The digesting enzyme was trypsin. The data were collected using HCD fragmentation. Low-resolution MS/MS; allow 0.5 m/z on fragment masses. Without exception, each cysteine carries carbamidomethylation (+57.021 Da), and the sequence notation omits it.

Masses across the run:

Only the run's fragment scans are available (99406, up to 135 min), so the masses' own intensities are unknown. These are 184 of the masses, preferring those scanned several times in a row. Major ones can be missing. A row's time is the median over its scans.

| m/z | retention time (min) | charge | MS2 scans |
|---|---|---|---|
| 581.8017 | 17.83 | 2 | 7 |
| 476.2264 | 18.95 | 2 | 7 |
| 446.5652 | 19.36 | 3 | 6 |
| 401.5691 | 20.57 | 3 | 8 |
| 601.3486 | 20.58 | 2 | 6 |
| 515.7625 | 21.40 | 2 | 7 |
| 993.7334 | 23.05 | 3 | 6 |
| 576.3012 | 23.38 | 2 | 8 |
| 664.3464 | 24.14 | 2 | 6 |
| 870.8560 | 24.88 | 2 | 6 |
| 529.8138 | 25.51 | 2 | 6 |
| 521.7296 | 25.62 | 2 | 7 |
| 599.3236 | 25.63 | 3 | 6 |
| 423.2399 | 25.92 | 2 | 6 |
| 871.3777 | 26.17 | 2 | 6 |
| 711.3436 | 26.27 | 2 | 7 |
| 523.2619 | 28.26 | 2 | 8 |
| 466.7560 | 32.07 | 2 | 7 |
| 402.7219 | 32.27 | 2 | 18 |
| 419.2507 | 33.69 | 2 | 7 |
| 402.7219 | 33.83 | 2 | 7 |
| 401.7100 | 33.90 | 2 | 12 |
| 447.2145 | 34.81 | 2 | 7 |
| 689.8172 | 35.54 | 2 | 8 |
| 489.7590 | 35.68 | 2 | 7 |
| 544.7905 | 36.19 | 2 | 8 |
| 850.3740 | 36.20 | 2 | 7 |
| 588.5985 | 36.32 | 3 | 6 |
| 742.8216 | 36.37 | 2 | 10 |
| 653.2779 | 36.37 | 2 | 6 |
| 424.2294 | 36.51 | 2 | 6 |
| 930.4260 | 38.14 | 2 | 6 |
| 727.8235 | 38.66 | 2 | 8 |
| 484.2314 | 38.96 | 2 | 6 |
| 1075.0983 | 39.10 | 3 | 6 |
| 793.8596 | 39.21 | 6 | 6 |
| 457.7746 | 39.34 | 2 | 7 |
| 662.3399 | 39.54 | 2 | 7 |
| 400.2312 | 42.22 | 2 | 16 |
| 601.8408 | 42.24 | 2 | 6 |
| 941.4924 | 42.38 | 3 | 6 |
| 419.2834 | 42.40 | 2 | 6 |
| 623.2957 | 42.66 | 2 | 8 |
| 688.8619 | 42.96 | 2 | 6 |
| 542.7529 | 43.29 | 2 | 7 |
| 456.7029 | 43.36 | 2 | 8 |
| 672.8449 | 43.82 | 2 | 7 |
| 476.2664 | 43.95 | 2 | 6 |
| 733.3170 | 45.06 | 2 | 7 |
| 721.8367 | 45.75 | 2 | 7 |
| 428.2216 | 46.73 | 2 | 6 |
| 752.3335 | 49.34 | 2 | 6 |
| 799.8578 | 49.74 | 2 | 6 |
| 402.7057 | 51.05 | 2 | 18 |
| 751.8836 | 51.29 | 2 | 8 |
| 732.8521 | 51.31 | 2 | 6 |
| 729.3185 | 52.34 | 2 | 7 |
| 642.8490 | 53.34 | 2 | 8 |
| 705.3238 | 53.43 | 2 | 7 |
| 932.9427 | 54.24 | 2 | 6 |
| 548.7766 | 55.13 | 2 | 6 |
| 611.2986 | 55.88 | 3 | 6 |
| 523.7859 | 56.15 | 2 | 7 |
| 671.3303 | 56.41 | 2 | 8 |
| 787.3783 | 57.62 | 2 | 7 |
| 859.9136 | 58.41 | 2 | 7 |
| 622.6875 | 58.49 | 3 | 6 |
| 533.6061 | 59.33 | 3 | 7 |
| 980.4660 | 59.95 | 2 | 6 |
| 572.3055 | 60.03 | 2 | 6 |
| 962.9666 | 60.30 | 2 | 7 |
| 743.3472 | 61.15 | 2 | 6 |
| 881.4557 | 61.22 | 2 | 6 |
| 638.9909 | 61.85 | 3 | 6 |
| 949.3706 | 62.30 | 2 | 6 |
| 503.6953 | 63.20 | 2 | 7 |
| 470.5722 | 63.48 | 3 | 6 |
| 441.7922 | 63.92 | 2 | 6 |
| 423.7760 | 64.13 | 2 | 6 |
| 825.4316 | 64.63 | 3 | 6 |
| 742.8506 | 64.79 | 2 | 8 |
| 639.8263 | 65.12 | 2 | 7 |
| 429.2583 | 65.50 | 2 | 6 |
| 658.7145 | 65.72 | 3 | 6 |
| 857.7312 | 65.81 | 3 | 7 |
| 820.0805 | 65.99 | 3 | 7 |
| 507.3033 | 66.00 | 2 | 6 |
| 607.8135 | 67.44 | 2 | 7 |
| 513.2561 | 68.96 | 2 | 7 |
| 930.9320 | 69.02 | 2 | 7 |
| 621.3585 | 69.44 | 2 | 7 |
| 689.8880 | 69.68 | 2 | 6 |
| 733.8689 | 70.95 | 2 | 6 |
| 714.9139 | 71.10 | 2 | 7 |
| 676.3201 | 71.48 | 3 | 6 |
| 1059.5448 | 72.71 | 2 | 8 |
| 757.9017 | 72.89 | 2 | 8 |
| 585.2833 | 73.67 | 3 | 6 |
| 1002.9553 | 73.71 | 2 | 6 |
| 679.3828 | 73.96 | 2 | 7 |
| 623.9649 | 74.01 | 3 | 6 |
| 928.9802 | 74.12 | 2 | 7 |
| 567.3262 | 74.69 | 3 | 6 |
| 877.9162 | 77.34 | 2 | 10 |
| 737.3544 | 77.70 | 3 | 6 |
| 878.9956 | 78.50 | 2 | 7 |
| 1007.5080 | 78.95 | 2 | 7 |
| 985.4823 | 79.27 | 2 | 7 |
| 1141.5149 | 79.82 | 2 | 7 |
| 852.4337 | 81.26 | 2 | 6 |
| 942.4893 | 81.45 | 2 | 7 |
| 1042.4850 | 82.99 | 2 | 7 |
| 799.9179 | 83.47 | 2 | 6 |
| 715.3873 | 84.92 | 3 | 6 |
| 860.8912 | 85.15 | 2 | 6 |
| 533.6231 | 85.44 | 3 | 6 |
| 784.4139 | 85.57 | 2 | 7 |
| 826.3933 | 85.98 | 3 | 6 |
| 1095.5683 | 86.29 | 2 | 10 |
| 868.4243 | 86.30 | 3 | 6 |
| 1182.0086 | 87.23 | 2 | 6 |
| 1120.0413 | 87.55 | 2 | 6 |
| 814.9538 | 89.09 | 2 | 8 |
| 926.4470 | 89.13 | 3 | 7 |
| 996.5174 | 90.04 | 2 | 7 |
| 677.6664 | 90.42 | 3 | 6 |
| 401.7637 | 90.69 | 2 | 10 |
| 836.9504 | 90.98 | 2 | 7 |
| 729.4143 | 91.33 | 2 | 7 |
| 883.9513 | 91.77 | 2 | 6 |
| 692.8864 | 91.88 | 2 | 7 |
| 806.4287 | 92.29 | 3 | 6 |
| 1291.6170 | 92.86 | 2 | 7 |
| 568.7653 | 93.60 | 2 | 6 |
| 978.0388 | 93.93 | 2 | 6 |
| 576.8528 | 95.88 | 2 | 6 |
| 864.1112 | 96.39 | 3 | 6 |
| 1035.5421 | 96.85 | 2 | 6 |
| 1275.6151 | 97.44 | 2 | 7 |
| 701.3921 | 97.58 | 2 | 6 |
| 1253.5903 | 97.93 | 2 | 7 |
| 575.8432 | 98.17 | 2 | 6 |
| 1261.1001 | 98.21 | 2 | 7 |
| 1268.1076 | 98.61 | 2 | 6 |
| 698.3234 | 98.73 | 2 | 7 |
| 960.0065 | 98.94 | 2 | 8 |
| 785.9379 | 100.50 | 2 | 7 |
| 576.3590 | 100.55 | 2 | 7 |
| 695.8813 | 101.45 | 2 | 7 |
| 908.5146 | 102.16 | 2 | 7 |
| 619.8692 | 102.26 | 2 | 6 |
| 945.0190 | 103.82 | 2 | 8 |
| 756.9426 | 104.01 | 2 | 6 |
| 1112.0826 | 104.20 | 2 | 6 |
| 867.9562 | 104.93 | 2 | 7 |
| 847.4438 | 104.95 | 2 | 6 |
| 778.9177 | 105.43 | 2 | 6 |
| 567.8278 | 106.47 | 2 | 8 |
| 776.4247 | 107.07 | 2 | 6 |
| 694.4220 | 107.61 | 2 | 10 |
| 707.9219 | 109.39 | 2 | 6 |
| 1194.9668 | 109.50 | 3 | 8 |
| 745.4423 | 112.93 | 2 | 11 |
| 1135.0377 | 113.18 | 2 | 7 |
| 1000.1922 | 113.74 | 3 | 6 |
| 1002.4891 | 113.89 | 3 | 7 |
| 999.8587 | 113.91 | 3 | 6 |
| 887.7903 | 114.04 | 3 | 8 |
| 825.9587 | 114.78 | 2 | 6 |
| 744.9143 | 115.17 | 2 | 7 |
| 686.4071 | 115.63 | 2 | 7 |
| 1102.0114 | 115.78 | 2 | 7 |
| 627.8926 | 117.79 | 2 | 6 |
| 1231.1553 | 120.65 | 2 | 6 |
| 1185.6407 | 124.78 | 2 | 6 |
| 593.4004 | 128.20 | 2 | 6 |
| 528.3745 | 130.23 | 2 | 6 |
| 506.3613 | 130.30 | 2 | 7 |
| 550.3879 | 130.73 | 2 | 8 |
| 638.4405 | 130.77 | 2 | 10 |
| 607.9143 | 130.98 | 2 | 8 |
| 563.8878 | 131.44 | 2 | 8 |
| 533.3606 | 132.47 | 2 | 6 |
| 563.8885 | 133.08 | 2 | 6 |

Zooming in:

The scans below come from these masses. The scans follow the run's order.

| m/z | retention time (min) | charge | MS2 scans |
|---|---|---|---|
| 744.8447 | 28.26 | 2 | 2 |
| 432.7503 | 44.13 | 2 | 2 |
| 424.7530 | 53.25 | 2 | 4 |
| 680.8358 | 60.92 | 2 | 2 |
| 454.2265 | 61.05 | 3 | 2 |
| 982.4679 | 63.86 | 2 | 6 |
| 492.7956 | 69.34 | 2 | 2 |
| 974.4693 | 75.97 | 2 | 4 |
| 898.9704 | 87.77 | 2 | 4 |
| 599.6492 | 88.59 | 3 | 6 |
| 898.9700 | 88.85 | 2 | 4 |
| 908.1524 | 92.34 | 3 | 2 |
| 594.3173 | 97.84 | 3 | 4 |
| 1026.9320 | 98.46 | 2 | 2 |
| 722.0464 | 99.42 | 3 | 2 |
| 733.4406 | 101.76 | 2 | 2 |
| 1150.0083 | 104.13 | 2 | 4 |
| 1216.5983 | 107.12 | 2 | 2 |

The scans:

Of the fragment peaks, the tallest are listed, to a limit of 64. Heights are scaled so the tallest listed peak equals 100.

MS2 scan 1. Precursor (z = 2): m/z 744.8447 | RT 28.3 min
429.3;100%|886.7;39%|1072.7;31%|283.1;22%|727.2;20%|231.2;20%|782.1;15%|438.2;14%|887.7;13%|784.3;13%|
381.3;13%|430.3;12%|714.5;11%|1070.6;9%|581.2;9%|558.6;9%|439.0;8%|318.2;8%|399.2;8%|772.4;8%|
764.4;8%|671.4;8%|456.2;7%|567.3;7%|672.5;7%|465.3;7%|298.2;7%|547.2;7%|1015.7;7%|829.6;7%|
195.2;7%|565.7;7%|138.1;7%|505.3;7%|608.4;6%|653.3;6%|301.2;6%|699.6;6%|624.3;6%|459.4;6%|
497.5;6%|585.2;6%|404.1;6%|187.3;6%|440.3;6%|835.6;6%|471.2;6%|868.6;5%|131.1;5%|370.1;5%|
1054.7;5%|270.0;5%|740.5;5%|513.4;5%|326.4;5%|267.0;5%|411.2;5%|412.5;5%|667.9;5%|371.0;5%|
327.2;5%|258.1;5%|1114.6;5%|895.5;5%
Candidates:
1. EEGTGEGGTLEPGQK [firm]
Annotated peaks: 429.3 = y4 | 886.7 = y9 | 1072.7 = y11 | 231.2 = a2 | 887.7 = y9 13C | 430.3 = y4 13C | 558.6 = y5 | 399.2 = b4-H2O | 772.4 = y7 | 671.4 = y6 | 456.2 = b5-H2O | 298.2 = b3-H2O | 1015.7 = y10 | 829.6 = y8 | 585.2 = b6-H2O | 868.6 = y9-H2O | 1054.7 = y11-H2O

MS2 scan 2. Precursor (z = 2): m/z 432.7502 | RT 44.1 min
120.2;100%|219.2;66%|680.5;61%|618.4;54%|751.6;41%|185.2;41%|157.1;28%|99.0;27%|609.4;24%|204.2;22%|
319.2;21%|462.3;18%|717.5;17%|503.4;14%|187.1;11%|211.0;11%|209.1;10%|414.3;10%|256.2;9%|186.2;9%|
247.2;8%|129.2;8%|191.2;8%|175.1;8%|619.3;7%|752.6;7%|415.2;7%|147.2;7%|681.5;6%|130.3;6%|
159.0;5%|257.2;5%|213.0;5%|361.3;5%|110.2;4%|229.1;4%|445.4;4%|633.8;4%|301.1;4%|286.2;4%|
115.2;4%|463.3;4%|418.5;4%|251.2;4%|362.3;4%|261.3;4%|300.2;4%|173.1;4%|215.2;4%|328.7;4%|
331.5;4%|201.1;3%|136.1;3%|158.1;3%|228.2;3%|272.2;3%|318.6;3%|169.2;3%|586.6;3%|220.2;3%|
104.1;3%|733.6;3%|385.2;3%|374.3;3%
Candidates:
1. IAAFTSVR [firm]
Annotated peaks: 120.2 = imm(F) | 680.5 = y6 | 751.6 = y7 | 185.2 = b2 | 157.1 = y1-H2O or a2 | 609.4 = y5 | 462.3 = y4 | 256.2 = b3 | 175.1 = y1 | 752.6 = y7 13C | 681.5 = y6 13C | 361.3 = y3 | 445.4 = y4-NH3 | 463.3 = y4 13C | 228.2 = a3 | 385.2 = b4-H2O

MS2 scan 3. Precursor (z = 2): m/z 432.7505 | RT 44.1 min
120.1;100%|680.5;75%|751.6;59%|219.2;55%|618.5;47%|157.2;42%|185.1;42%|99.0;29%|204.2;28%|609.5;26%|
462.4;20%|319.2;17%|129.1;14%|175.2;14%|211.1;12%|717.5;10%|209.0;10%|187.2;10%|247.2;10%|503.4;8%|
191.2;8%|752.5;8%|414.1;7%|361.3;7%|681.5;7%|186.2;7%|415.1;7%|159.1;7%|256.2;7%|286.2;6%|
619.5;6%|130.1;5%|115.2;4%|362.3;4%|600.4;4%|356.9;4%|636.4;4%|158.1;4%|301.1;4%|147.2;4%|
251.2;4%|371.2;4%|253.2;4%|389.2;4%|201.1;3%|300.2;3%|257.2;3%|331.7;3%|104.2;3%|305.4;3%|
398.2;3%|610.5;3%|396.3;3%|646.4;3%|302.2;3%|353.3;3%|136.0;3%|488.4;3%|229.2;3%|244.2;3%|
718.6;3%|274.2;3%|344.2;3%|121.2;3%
Same precursor as scan 2 and at about the same time. Recurring here: that scan's b2, y1, y3, y4, y5, y6 and y7.
Candidates:
1. IAAFTSVR [firm]
Annotated peaks: 120.1 = imm(F) | 680.5 = y6 | 751.6 = y7 | 157.2 = a2 | 185.1 = b2 | 609.5 = y5 | 462.4 = y4 | 175.2 = y1 | 752.5 = y7 13C | 361.3 = y3 | 681.5 = y6 13C | 610.5 = y5 13C | 274.2 = y2

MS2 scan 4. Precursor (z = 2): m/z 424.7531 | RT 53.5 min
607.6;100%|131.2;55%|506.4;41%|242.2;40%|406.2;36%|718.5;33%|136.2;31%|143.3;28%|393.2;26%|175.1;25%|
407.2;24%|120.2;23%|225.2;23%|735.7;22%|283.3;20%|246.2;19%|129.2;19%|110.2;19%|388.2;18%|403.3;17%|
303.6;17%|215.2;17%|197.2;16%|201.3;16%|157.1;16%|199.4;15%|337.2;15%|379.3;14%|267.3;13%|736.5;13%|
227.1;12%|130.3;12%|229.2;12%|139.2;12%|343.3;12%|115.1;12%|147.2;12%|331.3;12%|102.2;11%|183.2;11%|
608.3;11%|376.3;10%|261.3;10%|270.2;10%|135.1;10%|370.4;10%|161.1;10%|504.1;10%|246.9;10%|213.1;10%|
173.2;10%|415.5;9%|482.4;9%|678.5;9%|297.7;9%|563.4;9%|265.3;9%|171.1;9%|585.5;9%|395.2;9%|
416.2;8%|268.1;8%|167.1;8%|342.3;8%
Candidates:
1. LQTLFAR [firm]
Annotated peaks: 607.6 = y5 | 506.4 = y4 | 242.2 = b2 | 393.2 = y3 | 175.1 = y1 | 120.2 = imm(F) | 225.2 = b2-NH3 | 246.2 = y2 | 157.1 = y1-H2O | 229.2 = y2-NH3 | 343.3 = b3

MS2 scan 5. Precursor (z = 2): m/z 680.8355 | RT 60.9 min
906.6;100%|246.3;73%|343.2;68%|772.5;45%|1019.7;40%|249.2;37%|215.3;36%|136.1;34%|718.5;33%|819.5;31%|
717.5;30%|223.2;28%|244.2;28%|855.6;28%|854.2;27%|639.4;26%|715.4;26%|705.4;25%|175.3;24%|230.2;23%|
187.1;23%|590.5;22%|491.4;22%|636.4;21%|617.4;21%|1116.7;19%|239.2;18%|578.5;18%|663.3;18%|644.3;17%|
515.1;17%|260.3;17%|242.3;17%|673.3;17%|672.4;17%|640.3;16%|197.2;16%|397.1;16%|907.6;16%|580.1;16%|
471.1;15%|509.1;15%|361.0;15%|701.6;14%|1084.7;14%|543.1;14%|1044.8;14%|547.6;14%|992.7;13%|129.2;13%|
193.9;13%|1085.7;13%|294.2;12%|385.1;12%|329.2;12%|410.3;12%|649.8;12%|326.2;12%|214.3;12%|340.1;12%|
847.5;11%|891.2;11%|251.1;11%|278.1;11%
Candidates:
1. YLTEHGLWDAR [firm]
Annotated peaks: 246.3 = y2 | 249.2 = a2 | 717.5 = y6 | 175.3 = y1 | 644.3 = b5 | 701.6 = b6 | 1084.7 = y9 | 543.1 = y9^2+ | 547.6 = y4 | 1085.7 = y9 13C

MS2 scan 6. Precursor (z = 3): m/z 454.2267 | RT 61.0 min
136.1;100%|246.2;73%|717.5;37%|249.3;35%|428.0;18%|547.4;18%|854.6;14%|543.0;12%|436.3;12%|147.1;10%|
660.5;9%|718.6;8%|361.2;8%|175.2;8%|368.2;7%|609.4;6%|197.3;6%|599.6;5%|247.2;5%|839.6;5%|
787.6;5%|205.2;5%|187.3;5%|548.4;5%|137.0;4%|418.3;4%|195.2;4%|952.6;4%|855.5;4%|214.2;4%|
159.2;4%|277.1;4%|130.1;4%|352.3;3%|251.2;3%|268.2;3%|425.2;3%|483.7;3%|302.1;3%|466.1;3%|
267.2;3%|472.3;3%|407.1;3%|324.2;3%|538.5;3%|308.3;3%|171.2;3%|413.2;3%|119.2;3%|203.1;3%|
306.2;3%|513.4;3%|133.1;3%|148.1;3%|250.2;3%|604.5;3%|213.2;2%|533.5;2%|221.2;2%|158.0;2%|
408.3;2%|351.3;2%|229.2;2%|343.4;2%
Same neutral mass as scan 5, at another charge and at about the same time. The peaks in common include that scan's y1, y2, y4, y6 and y9^2+.
Candidates:
1. YLTEHGLWDAR [firm]
Annotated peaks: 136.1 = imm(Y) | 246.2 = y2 | 717.5 = y6 | 249.3 = a2 | 428.0 = y7^2+ | 547.4 = y4 | 854.6 = y7 | 543.0 = y9^2+ | 660.5 = y5 | 718.6 = y6 13C | 361.2 = y3 | 175.2 = y1 | 599.6 = y10^2+ | 548.4 = y4 13C | 855.5 = y7 13C | 159.2 = imm(W) | 229.2 = y2-NH3

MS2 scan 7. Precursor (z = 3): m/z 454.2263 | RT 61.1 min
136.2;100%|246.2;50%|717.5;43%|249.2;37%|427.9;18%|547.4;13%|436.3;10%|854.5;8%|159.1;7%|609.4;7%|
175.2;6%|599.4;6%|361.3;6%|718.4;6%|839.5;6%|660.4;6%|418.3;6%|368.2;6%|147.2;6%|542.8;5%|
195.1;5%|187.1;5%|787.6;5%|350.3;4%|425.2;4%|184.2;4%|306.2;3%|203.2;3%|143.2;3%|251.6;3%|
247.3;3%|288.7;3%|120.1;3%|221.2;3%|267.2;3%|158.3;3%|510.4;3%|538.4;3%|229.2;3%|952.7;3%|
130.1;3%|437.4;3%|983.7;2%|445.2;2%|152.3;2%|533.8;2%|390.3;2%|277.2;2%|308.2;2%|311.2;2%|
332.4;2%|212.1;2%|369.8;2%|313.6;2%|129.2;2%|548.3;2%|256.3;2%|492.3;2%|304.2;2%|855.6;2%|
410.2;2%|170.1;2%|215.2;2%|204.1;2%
Same neutral mass as scan 5, in a different charge state and at about the same time. Shared peaks include that scan's y1, y2, y4, y6 and y9^2+.
Candidates:
1. YLTEHGLWDAR [firm]
Annotated peaks: 136.2 = imm(Y) | 246.2 = y2 | 717.5 = y6 | 249.2 = a2 | 427.9 = y7^2+ | 547.4 = y4 | 854.5 = y7 | 159.1 = imm(W) | 175.2 = y1 | 599.4 = y10^2+ | 361.3 = y3 | 718.4 = y6 13C | 660.4 = y5 | 542.8 = y9^2+ | 277.2 = b2 | 548.3 = y4 13C | 855.6 = y7 13C

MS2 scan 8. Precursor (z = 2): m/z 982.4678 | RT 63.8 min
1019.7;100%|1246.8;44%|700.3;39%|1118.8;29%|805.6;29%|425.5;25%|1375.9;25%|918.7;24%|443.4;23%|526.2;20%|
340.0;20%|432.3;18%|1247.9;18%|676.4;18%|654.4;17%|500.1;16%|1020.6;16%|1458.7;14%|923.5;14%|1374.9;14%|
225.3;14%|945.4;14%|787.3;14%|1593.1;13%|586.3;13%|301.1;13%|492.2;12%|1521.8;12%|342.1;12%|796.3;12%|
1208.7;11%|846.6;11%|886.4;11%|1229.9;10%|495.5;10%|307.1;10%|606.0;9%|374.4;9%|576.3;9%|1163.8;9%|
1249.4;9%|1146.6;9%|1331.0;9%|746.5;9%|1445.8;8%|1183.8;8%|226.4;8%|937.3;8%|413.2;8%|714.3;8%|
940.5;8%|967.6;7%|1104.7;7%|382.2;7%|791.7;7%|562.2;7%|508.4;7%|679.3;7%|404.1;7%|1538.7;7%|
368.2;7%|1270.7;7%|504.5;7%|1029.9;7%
Candidates:
1. ELEAM[+15.9949]GAQVTIEEDGTVR [firm]
Annotated peaks: 1019.7 = y9 | 1246.8 = y11 | 1118.8 = y10 | 805.6 = y7 | 425.5 = b4-H2O | 918.7 = y8 | 443.4 = b4 | 432.3 = y4 | 1247.9 = y11 13C | 676.4 = y6 | 1020.6 = y9 13C | 1374.9 = y13 | 225.3 = b2-H2O | 1593.1 = y15 | 1521.8 = y14 | 846.6 = b8 | 1229.9 = y11-NH3 | 1270.7 = b12-H2O

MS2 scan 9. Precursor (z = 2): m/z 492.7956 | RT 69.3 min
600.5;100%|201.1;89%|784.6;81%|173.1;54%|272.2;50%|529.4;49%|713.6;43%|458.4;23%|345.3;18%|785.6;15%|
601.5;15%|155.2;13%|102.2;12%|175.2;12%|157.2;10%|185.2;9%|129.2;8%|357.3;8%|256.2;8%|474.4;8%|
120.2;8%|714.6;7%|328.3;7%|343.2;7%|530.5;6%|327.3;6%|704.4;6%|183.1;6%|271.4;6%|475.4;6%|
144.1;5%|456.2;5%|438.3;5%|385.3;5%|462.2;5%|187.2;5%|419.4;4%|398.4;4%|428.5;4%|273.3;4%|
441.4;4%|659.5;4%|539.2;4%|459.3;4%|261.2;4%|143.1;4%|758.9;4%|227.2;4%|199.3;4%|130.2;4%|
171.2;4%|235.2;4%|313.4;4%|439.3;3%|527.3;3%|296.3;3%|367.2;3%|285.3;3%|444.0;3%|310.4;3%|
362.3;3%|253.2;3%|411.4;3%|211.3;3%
Candidates:
1. AEALAALGLR [firm]
Annotated peaks: 600.5 = y6 | 201.1 = b2 | 784.6 = y8 | 173.1 = a2 | 272.2 = b3 | 529.4 = y5 | 713.6 = y7 | 458.4 = y4 | 345.3 = y3 | 785.6 = y8 13C | 601.5 = y6 13C | 175.2 = y1 | 157.2 = y1-H2O | 357.3 = a4 or y7^2+ | 714.6 = y7 13C | 328.3 = y3-NH3 | 530.5 = y5 13C | 327.3 = y3-H2O | 183.1 = b2-H2O | 438.3 = b5-H2O | 385.3 = b4 | 441.4 = y4-NH3 | 459.3 = y4 13C | 527.3 = b6

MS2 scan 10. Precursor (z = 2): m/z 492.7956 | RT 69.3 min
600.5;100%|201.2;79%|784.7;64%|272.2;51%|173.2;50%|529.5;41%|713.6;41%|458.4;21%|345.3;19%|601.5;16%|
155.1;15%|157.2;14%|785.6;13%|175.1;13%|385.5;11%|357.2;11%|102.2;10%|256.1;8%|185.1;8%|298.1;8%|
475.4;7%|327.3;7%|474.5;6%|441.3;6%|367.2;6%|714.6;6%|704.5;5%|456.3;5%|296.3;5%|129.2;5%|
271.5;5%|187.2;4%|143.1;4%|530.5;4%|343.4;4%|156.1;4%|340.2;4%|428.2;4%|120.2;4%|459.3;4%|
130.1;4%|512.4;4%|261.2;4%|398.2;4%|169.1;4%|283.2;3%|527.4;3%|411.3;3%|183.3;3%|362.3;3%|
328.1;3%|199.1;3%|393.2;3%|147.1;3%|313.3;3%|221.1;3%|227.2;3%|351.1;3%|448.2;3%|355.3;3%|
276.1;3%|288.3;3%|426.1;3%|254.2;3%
The same precursor as scan 9 and at about the same time. The peaks in common include scan 9's b6, y1, y3, y4, y5, y6, y7 and y8.
Candidates:
1. AEALAALGLR [firm]
Annotated peaks: 600.5 = y6 | 201.2 = b2 | 784.7 = y8 | 272.2 = b3 | 173.2 = a2 | 529.5 = y5 | 713.6 = y7 | 458.4 = y4 | 345.3 = y3 | 601.5 = y6 13C | 157.2 = y1-H2O | 785.6 = y8 13C | 175.1 = y1 | 385.5 = b4 | 357.2 = a4 or y7^2+ | 327.3 = y3-H2O | 367.2 = b4-H2O | 714.6 = y7 13C | 456.3 = b5 | 530.5 = y5 13C | 459.3 = y4 13C | 512.4 = y5-NH3 | 527.4 = b6 | 183.3 = b2-H2O | 288.3 = y2 | 254.2 = b3-H2O

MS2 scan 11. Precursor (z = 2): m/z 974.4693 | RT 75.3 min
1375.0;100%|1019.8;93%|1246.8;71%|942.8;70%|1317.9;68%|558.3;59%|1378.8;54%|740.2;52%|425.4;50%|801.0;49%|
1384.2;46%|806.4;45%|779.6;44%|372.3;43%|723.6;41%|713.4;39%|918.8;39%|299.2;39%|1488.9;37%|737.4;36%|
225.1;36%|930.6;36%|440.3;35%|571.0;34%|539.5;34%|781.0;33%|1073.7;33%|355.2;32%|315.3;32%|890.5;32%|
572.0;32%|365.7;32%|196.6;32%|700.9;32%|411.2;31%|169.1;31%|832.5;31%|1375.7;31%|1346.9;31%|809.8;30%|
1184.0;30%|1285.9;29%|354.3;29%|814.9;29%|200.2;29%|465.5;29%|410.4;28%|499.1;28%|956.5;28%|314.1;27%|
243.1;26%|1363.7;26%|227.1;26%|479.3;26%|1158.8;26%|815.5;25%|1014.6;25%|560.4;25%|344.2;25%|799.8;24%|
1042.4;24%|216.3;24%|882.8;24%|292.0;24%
Against scan 8, this peptide measures about 16.00 Da lighter. The peaks in common include scan 8's y8, y9, y11 and y13.
Candidates:
1. ELEAMGAQVTIEEDGTVR [good]
Annotated peaks: 1375.0 = y13 | 1019.8 = y9 | 1246.8 = y11 | 1317.9 = y12 | 425.4 = b4-H2O | 372.3 = b3 | 918.8 = y8 | 354.3 = b3-H2O | 243.1 = b2 | 344.2 = a3

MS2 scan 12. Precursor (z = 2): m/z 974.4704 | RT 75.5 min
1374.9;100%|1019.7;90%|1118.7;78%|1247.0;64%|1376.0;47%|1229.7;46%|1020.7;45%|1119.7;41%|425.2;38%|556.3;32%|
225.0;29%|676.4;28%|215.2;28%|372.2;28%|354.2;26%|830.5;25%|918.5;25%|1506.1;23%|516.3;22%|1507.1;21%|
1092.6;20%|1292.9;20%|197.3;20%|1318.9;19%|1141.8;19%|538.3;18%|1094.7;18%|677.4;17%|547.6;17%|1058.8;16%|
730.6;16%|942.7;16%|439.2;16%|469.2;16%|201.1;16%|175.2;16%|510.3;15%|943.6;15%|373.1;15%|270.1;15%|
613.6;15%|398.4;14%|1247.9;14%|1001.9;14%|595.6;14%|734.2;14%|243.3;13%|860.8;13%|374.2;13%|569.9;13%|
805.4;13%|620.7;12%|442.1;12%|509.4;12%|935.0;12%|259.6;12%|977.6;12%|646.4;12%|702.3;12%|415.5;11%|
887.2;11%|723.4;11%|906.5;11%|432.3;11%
The same precursor as scan 11 and at about the same time. Recurring here: scan 11's b2, b3, y8, y9, y11 and y13.
Candidates:
1. ELEAMGAQVTIEEDGTVR [firm]
Annotated peaks: 1374.9 = y13 | 1019.7 = y9 | 1118.7 = y10 | 1247.0 = y11 | 1376.0 = y13 13C | 1020.7 = y9 13C | 1119.7 = y10 13C | 425.2 = b4-H2O | 556.3 = b5-H2O | 676.4 = y6 | 215.2 = a2 | 372.2 = b3 | 354.2 = b3-H2O | 830.5 = b8 | 918.5 = y8 | 1506.1 = y14 | 1507.1 = y14 13C | 547.6 = y5 | 175.2 = y1 | 510.3 = y9^2+ | 613.6 = b6-H2O | 1247.9 = y11 13C | 243.3 = b2 | 805.4 = y7 | 702.3 = b7 | 415.5 = a4 or y4-NH3 | 432.3 = y4

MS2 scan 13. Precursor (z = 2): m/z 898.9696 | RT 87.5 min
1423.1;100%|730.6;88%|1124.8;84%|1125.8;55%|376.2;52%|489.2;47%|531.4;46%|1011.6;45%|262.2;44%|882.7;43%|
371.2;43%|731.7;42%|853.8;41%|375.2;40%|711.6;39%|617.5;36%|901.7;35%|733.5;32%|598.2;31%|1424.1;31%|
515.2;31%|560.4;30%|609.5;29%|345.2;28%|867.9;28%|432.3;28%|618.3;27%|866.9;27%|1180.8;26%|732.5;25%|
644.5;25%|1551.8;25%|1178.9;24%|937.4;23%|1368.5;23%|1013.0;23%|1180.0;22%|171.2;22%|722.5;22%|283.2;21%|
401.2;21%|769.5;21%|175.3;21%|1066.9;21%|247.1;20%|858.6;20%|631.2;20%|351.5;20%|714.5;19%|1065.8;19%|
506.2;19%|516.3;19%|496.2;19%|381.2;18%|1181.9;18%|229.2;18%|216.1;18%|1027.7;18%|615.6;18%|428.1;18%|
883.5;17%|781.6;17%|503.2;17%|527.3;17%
Candidates:
1. M[+15.9949]NLGQILETHLGEVAR [firm]
Annotated peaks: 1423.1 = y13 | 1124.8 = y10 | 1125.8 = y10 13C | 531.4 = y5 | 1011.6 = y9 | 262.2 = b2 | 882.7 = y8 | 375.2 = b3 | 1424.1 = y13 13C | 560.4 = b5 | 345.2 = y3 | 432.3 = b4 | 644.5 = y6 | 1551.8 = b14 | 769.5 = b7-NH3 | 175.3 = y1 | 229.2 = y2-NH3 | 883.5 = y8 13C | 781.6 = y7

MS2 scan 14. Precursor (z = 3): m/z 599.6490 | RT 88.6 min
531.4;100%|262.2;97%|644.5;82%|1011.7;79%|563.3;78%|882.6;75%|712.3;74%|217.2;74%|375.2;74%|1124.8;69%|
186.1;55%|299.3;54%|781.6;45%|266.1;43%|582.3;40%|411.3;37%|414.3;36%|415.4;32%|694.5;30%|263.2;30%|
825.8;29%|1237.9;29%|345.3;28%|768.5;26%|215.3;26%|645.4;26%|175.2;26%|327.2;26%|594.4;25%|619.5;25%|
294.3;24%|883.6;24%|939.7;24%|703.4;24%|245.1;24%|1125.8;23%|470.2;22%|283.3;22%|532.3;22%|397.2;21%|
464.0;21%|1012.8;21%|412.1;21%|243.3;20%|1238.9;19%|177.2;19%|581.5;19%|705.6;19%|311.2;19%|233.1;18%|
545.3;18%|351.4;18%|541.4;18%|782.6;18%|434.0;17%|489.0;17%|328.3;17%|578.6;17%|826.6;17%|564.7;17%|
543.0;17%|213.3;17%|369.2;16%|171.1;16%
Same neutral mass as scan 13, at another charge. Recurring here: that scan's y1, y3, y5, y6, y7, y8, y9 and y10.
Candidates:
1. M[+15.9949]NLGQILETHLGEVAR [firm]
Annotated peaks: 531.4 = y5 | 262.2 = b2 | 644.5 = y6 | 1011.7 = y9 | 882.6 = y8 | 712.3 = y13^2+ | 375.2 = b3 | 1124.8 = y10 | 781.6 = y7 | 414.3 = b4-H2O | 825.8 = y15^2+ | 1237.9 = y11 | 345.3 = y3 | 768.5 = y14^2+ or b7-H2O | 645.4 = y6 13C | 175.2 = y1 | 619.5 = y11^2+ | 883.6 = y8 13C | 245.1 = b2-NH3 | 1125.8 = y10 13C | 532.3 = y5 13C | 1012.8 = y9 13C | 1238.9 = y11 13C | 782.6 = y7 13C

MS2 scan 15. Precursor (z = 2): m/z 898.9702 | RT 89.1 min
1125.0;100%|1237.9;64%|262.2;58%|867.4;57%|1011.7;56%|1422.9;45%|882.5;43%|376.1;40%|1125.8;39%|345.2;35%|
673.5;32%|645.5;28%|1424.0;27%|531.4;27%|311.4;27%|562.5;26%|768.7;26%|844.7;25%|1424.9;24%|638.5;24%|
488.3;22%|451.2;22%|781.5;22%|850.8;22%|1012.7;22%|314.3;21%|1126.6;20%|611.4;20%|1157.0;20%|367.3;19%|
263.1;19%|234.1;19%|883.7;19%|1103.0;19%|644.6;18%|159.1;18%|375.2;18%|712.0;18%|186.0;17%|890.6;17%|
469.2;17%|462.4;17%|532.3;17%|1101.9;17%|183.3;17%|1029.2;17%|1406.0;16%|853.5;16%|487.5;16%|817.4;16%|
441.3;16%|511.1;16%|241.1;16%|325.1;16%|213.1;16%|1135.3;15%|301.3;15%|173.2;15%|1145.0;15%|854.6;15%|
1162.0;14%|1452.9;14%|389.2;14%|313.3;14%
The same neutral mass as scan 14, at another charge. Recurring here: scan 14's b3, y3, y5, y7, y8, y9, y11 and y13^2+.
Candidates:
1. M[+15.9949]NLGQILETHLGEVAR [firm]
Annotated peaks: 1237.9 = y11 | 262.2 = b2 | 1011.7 = y9 | 1422.9 = y13 | 882.5 = y8 | 345.2 = y3 | 673.5 = b6 | 645.5 = a6 | 1424.0 = y13 13C | 531.4 = y5 | 768.7 = y14^2+ | 781.5 = y7 | 1012.7 = y9 13C | 883.7 = y8 13C | 375.2 = b3 | 712.0 = y13^2+ | 1452.9 = b13

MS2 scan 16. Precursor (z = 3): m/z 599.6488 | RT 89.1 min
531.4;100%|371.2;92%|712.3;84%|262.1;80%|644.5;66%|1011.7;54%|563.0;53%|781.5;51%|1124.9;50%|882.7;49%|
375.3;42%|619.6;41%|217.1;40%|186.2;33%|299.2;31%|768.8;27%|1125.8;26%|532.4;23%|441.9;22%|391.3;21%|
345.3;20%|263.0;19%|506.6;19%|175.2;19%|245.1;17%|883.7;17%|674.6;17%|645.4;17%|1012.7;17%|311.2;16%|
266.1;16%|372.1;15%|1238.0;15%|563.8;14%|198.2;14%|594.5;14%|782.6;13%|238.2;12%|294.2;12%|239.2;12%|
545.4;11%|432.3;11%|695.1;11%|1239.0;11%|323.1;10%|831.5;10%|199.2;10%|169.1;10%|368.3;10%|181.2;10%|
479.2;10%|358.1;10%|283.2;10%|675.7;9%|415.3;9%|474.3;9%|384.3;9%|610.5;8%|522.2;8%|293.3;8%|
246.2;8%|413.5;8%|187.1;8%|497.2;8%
The same neutral mass as scan 13, in a different charge state, but 2 min later. The peaks in common include scan 13's y1, y3, y5, y6, y7, y8, y9 and y10.
Candidates:
1. M[+15.9949]NLGQILETHLGEVAR [firm]
Annotated peaks: 531.4 = y5 | 712.3 = y13^2+ | 262.1 = b2 | 644.5 = y6 | 1011.7 = y9 | 563.0 = y10^2+ | 781.5 = y7 | 1124.9 = y10 | 882.7 = y8 | 375.3 = b3 | 619.6 = y11^2+ | 768.8 = y14^2+ | 1125.8 = y10 13C | 441.9 = y8^2+ | 391.3 = y7^2+ | 345.3 = y3 | 506.6 = y9^2+ | 175.2 = y1 | 883.7 = y8 13C | 674.6 = y12-H2O^2+ | 1012.7 = y9 13C | 782.6 = y7 13C | 432.3 = b4 | 415.3 = b4-NH3 | 474.3 = y4 | 610.5 = y11-H2O^2+ | 413.5 = y11^3+ | 497.2 = y9-H2O^2+

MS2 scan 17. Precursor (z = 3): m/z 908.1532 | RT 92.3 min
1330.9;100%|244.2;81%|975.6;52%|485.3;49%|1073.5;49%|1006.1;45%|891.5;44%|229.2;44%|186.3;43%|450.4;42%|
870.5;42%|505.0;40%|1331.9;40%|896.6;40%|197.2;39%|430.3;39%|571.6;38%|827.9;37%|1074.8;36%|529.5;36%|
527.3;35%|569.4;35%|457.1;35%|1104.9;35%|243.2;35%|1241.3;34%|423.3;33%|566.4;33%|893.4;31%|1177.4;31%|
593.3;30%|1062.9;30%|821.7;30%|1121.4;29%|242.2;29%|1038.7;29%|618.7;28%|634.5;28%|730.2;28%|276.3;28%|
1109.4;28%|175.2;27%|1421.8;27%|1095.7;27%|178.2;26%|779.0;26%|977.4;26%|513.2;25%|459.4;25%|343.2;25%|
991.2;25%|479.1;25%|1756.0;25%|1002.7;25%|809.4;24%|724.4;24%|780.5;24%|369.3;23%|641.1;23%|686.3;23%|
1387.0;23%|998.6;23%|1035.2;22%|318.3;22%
Candidates: unassigned

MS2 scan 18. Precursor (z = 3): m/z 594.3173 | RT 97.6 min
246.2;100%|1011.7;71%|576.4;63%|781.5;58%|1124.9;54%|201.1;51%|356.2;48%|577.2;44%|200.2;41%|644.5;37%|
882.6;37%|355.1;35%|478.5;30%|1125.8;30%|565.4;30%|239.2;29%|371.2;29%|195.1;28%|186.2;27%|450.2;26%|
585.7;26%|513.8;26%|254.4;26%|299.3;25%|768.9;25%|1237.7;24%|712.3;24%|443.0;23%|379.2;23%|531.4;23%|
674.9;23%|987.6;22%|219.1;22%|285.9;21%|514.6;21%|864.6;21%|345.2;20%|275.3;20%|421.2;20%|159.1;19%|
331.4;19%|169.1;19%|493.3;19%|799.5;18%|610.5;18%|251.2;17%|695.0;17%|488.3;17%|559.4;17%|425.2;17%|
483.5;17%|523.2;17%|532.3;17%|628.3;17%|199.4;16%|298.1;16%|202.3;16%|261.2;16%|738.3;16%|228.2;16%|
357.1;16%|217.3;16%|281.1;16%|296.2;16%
Against scan 16, the neutral mass is about 15.99 Da lighter. Shared peaks include that scan's y3, y5, y6, y7, y8, y9, y10 and y13^2+.
Candidates:
1. MNLGQILETHLGEVAR [firm]
Annotated peaks: 246.2 = y2 or b2 | 1011.7 = y9 | 781.5 = y7 | 1124.9 = y10 | 644.5 = y6 | 882.6 = y8 | 1125.8 = y10 13C | 768.9 = y14^2+ or b14^2+ | 1237.7 = y11 | 712.3 = y13^2+ | 531.4 = y5 | 345.2 = y3 | 331.4 = a3 | 228.2 = b2-H2O or y2-H2O

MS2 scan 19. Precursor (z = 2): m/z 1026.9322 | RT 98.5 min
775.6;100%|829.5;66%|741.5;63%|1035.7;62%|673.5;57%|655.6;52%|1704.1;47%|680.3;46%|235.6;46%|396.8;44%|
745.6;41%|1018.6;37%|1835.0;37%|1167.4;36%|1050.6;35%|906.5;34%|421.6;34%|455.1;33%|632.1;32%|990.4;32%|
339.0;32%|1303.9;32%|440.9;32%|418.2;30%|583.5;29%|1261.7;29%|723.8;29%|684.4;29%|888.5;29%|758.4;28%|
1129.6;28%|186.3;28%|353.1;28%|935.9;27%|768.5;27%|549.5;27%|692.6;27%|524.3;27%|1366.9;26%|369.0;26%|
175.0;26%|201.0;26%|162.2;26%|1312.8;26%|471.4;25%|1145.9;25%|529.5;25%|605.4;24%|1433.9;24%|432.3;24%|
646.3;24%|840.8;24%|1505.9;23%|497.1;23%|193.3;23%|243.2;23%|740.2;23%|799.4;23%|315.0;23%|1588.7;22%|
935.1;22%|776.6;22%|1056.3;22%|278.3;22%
Candidates:
1. FSDDFENYFIGQGDQDR [firm]
Annotated peaks: 775.6 = y7 | 741.5 = b6 | 1035.7 = y9 | 1704.1 = y14 | 1261.7 = b10-NH3 | 888.5 = y8 | 758.4 = y7-NH3 | 1312.8 = y11 | 776.6 = y7 13C

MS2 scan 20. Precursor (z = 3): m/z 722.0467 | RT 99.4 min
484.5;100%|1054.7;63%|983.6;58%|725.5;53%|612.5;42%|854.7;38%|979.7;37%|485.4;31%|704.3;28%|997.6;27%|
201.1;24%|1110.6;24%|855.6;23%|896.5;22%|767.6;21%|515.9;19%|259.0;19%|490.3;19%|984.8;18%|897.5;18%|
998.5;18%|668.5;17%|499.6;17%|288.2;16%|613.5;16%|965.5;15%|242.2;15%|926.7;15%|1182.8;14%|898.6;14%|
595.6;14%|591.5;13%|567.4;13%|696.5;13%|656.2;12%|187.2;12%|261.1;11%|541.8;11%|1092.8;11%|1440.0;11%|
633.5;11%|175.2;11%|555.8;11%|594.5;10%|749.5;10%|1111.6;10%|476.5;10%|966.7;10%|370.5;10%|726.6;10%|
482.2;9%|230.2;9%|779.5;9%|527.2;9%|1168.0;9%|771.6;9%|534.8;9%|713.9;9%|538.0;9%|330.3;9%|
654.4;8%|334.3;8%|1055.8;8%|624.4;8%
Candidates:
1. LSNHDTVETLAEELQPVLR [firm]
Annotated peaks: 484.5 = y4 | 1054.7 = y9 | 983.6 = y8 | 725.5 = y6 | 612.5 = y5 | 854.7 = y7 | 485.4 = y4 13C | 997.6 = b9 | 201.1 = b2 | 1110.6 = b10 | 855.6 = y7 13C | 896.5 = b8 | 767.6 = b7 | 490.3 = b9-H2O^2+ | 984.8 = y8 13C | 998.5 = b9 13C | 668.5 = b6 | 499.6 = b9^2+ | 288.2 = y2 | 613.5 = y5 13C | 591.5 = b11^2+ | 567.4 = b5 | 656.2 = b12^2+ | 175.2 = y1 | 555.8 = b10^2+ | 594.5 = y5-H2O | 1111.6 = b10 13C | 726.6 = y6 13C | 1055.8 = y9 13C

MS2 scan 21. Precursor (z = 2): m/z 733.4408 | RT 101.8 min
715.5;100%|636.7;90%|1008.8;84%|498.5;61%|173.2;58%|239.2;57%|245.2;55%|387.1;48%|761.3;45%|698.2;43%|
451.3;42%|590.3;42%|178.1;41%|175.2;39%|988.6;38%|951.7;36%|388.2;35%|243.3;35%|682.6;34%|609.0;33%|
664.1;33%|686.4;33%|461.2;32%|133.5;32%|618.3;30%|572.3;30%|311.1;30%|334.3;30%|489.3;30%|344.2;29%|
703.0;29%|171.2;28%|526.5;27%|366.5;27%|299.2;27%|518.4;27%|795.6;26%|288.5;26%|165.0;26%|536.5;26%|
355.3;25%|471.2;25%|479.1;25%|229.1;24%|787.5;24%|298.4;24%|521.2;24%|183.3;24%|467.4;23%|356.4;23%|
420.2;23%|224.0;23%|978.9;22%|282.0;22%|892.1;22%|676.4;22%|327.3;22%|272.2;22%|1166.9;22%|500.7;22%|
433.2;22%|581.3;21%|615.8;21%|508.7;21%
Candidates:
1. LGEGTGGVLALPLLR [firm]
Annotated peaks: 1008.8 = y10 | 498.5 = y4 | 175.2 = y1 | 951.7 = y9 | 682.6 = y6 | 572.3 = b7 | 171.2 = b2 | 795.6 = y7 | 272.2 = a3 | 1166.9 = y12

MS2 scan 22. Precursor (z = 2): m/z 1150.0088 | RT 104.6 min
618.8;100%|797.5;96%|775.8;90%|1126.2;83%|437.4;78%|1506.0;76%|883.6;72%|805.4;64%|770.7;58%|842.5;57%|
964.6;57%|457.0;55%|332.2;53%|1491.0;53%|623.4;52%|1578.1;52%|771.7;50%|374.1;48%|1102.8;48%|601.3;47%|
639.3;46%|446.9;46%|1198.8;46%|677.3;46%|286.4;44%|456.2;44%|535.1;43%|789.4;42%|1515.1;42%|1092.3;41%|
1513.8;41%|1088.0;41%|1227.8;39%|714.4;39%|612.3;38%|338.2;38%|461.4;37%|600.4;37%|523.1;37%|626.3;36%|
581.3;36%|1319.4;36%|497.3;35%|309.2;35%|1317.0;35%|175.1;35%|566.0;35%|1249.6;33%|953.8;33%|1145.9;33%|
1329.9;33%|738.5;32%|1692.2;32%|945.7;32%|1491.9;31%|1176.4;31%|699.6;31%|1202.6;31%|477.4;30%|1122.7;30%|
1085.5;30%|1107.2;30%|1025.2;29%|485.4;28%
Candidates:
1. YDLSEDASTDTAM[+15.9949]IFGEVYR [firm]
Annotated peaks: 437.4 = y3 | 1506.0 = y13 | 883.6 = y7 | 770.7 = y6 | 964.6 = b9-H2O | 623.4 = y5 | 1198.8 = b11 | 338.2 = y2 | 461.4 = b4-H2O | 175.1 = y1 | 1692.2 = y15 | 1202.6 = y10

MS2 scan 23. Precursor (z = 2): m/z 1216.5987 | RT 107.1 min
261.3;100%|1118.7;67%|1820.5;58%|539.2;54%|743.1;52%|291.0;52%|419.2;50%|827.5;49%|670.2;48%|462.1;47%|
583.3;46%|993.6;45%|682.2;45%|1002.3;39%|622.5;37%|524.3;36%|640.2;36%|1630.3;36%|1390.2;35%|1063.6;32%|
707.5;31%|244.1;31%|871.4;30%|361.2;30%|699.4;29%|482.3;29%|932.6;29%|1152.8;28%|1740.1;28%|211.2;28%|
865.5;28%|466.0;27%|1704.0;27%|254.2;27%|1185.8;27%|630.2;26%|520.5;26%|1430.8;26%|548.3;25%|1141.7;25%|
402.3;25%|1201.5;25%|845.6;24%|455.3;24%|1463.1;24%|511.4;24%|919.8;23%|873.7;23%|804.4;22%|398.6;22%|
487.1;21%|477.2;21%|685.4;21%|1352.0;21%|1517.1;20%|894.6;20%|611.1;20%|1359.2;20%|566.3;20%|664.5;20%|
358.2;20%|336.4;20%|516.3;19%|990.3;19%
Candidates:
1. TTNAAGESALGDLIADSQLAATADR [good]
Annotated peaks: 1118.7 = y11 | 462.1 = y4 | 361.2 = y3 | 699.4 = y7-H2O | 932.6 = y9 | 1201.5 = b13 | 845.6 = y8 | 894.6 = y18^2+ | 516.3 = b6

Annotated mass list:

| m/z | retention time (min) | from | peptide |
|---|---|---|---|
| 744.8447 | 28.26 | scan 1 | EEGTGEGGTLEPGQK |
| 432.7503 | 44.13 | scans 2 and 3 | IAAFTSVR |
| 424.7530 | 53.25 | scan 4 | LQTLFAR |
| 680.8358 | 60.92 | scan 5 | YLTEHGLWDAR |
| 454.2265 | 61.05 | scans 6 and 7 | YLTEHGLWDAR |
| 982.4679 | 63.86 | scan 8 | ELEAM[+15.9949]GAQVTIEEDGTVR |
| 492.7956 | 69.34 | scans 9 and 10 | AEALAALGLR |
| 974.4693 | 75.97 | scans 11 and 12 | ELEAMGAQVTIEEDGTVR |
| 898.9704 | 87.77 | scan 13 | M[+15.9949]NLGQILETHLGEVAR |
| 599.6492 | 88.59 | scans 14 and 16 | M[+15.9949]NLGQILETHLGEVAR |
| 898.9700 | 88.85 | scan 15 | M[+15.9949]NLGQILETHLGEVAR |
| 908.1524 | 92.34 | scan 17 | not assigned |
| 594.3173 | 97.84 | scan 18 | MNLGQILETHLGEVAR |
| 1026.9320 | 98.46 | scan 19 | FSDDFENYFIGQGDQDR |
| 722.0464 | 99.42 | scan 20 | LSNHDTVETLAEELQPVLR |
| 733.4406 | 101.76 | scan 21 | LGEGTGGVLALPLLR |
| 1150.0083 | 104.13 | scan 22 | YDLSEDASTDTAM[+15.9949]IFGEVYR |
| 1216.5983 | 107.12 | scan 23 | TTNAAGESALGDLIADSQLAATADR |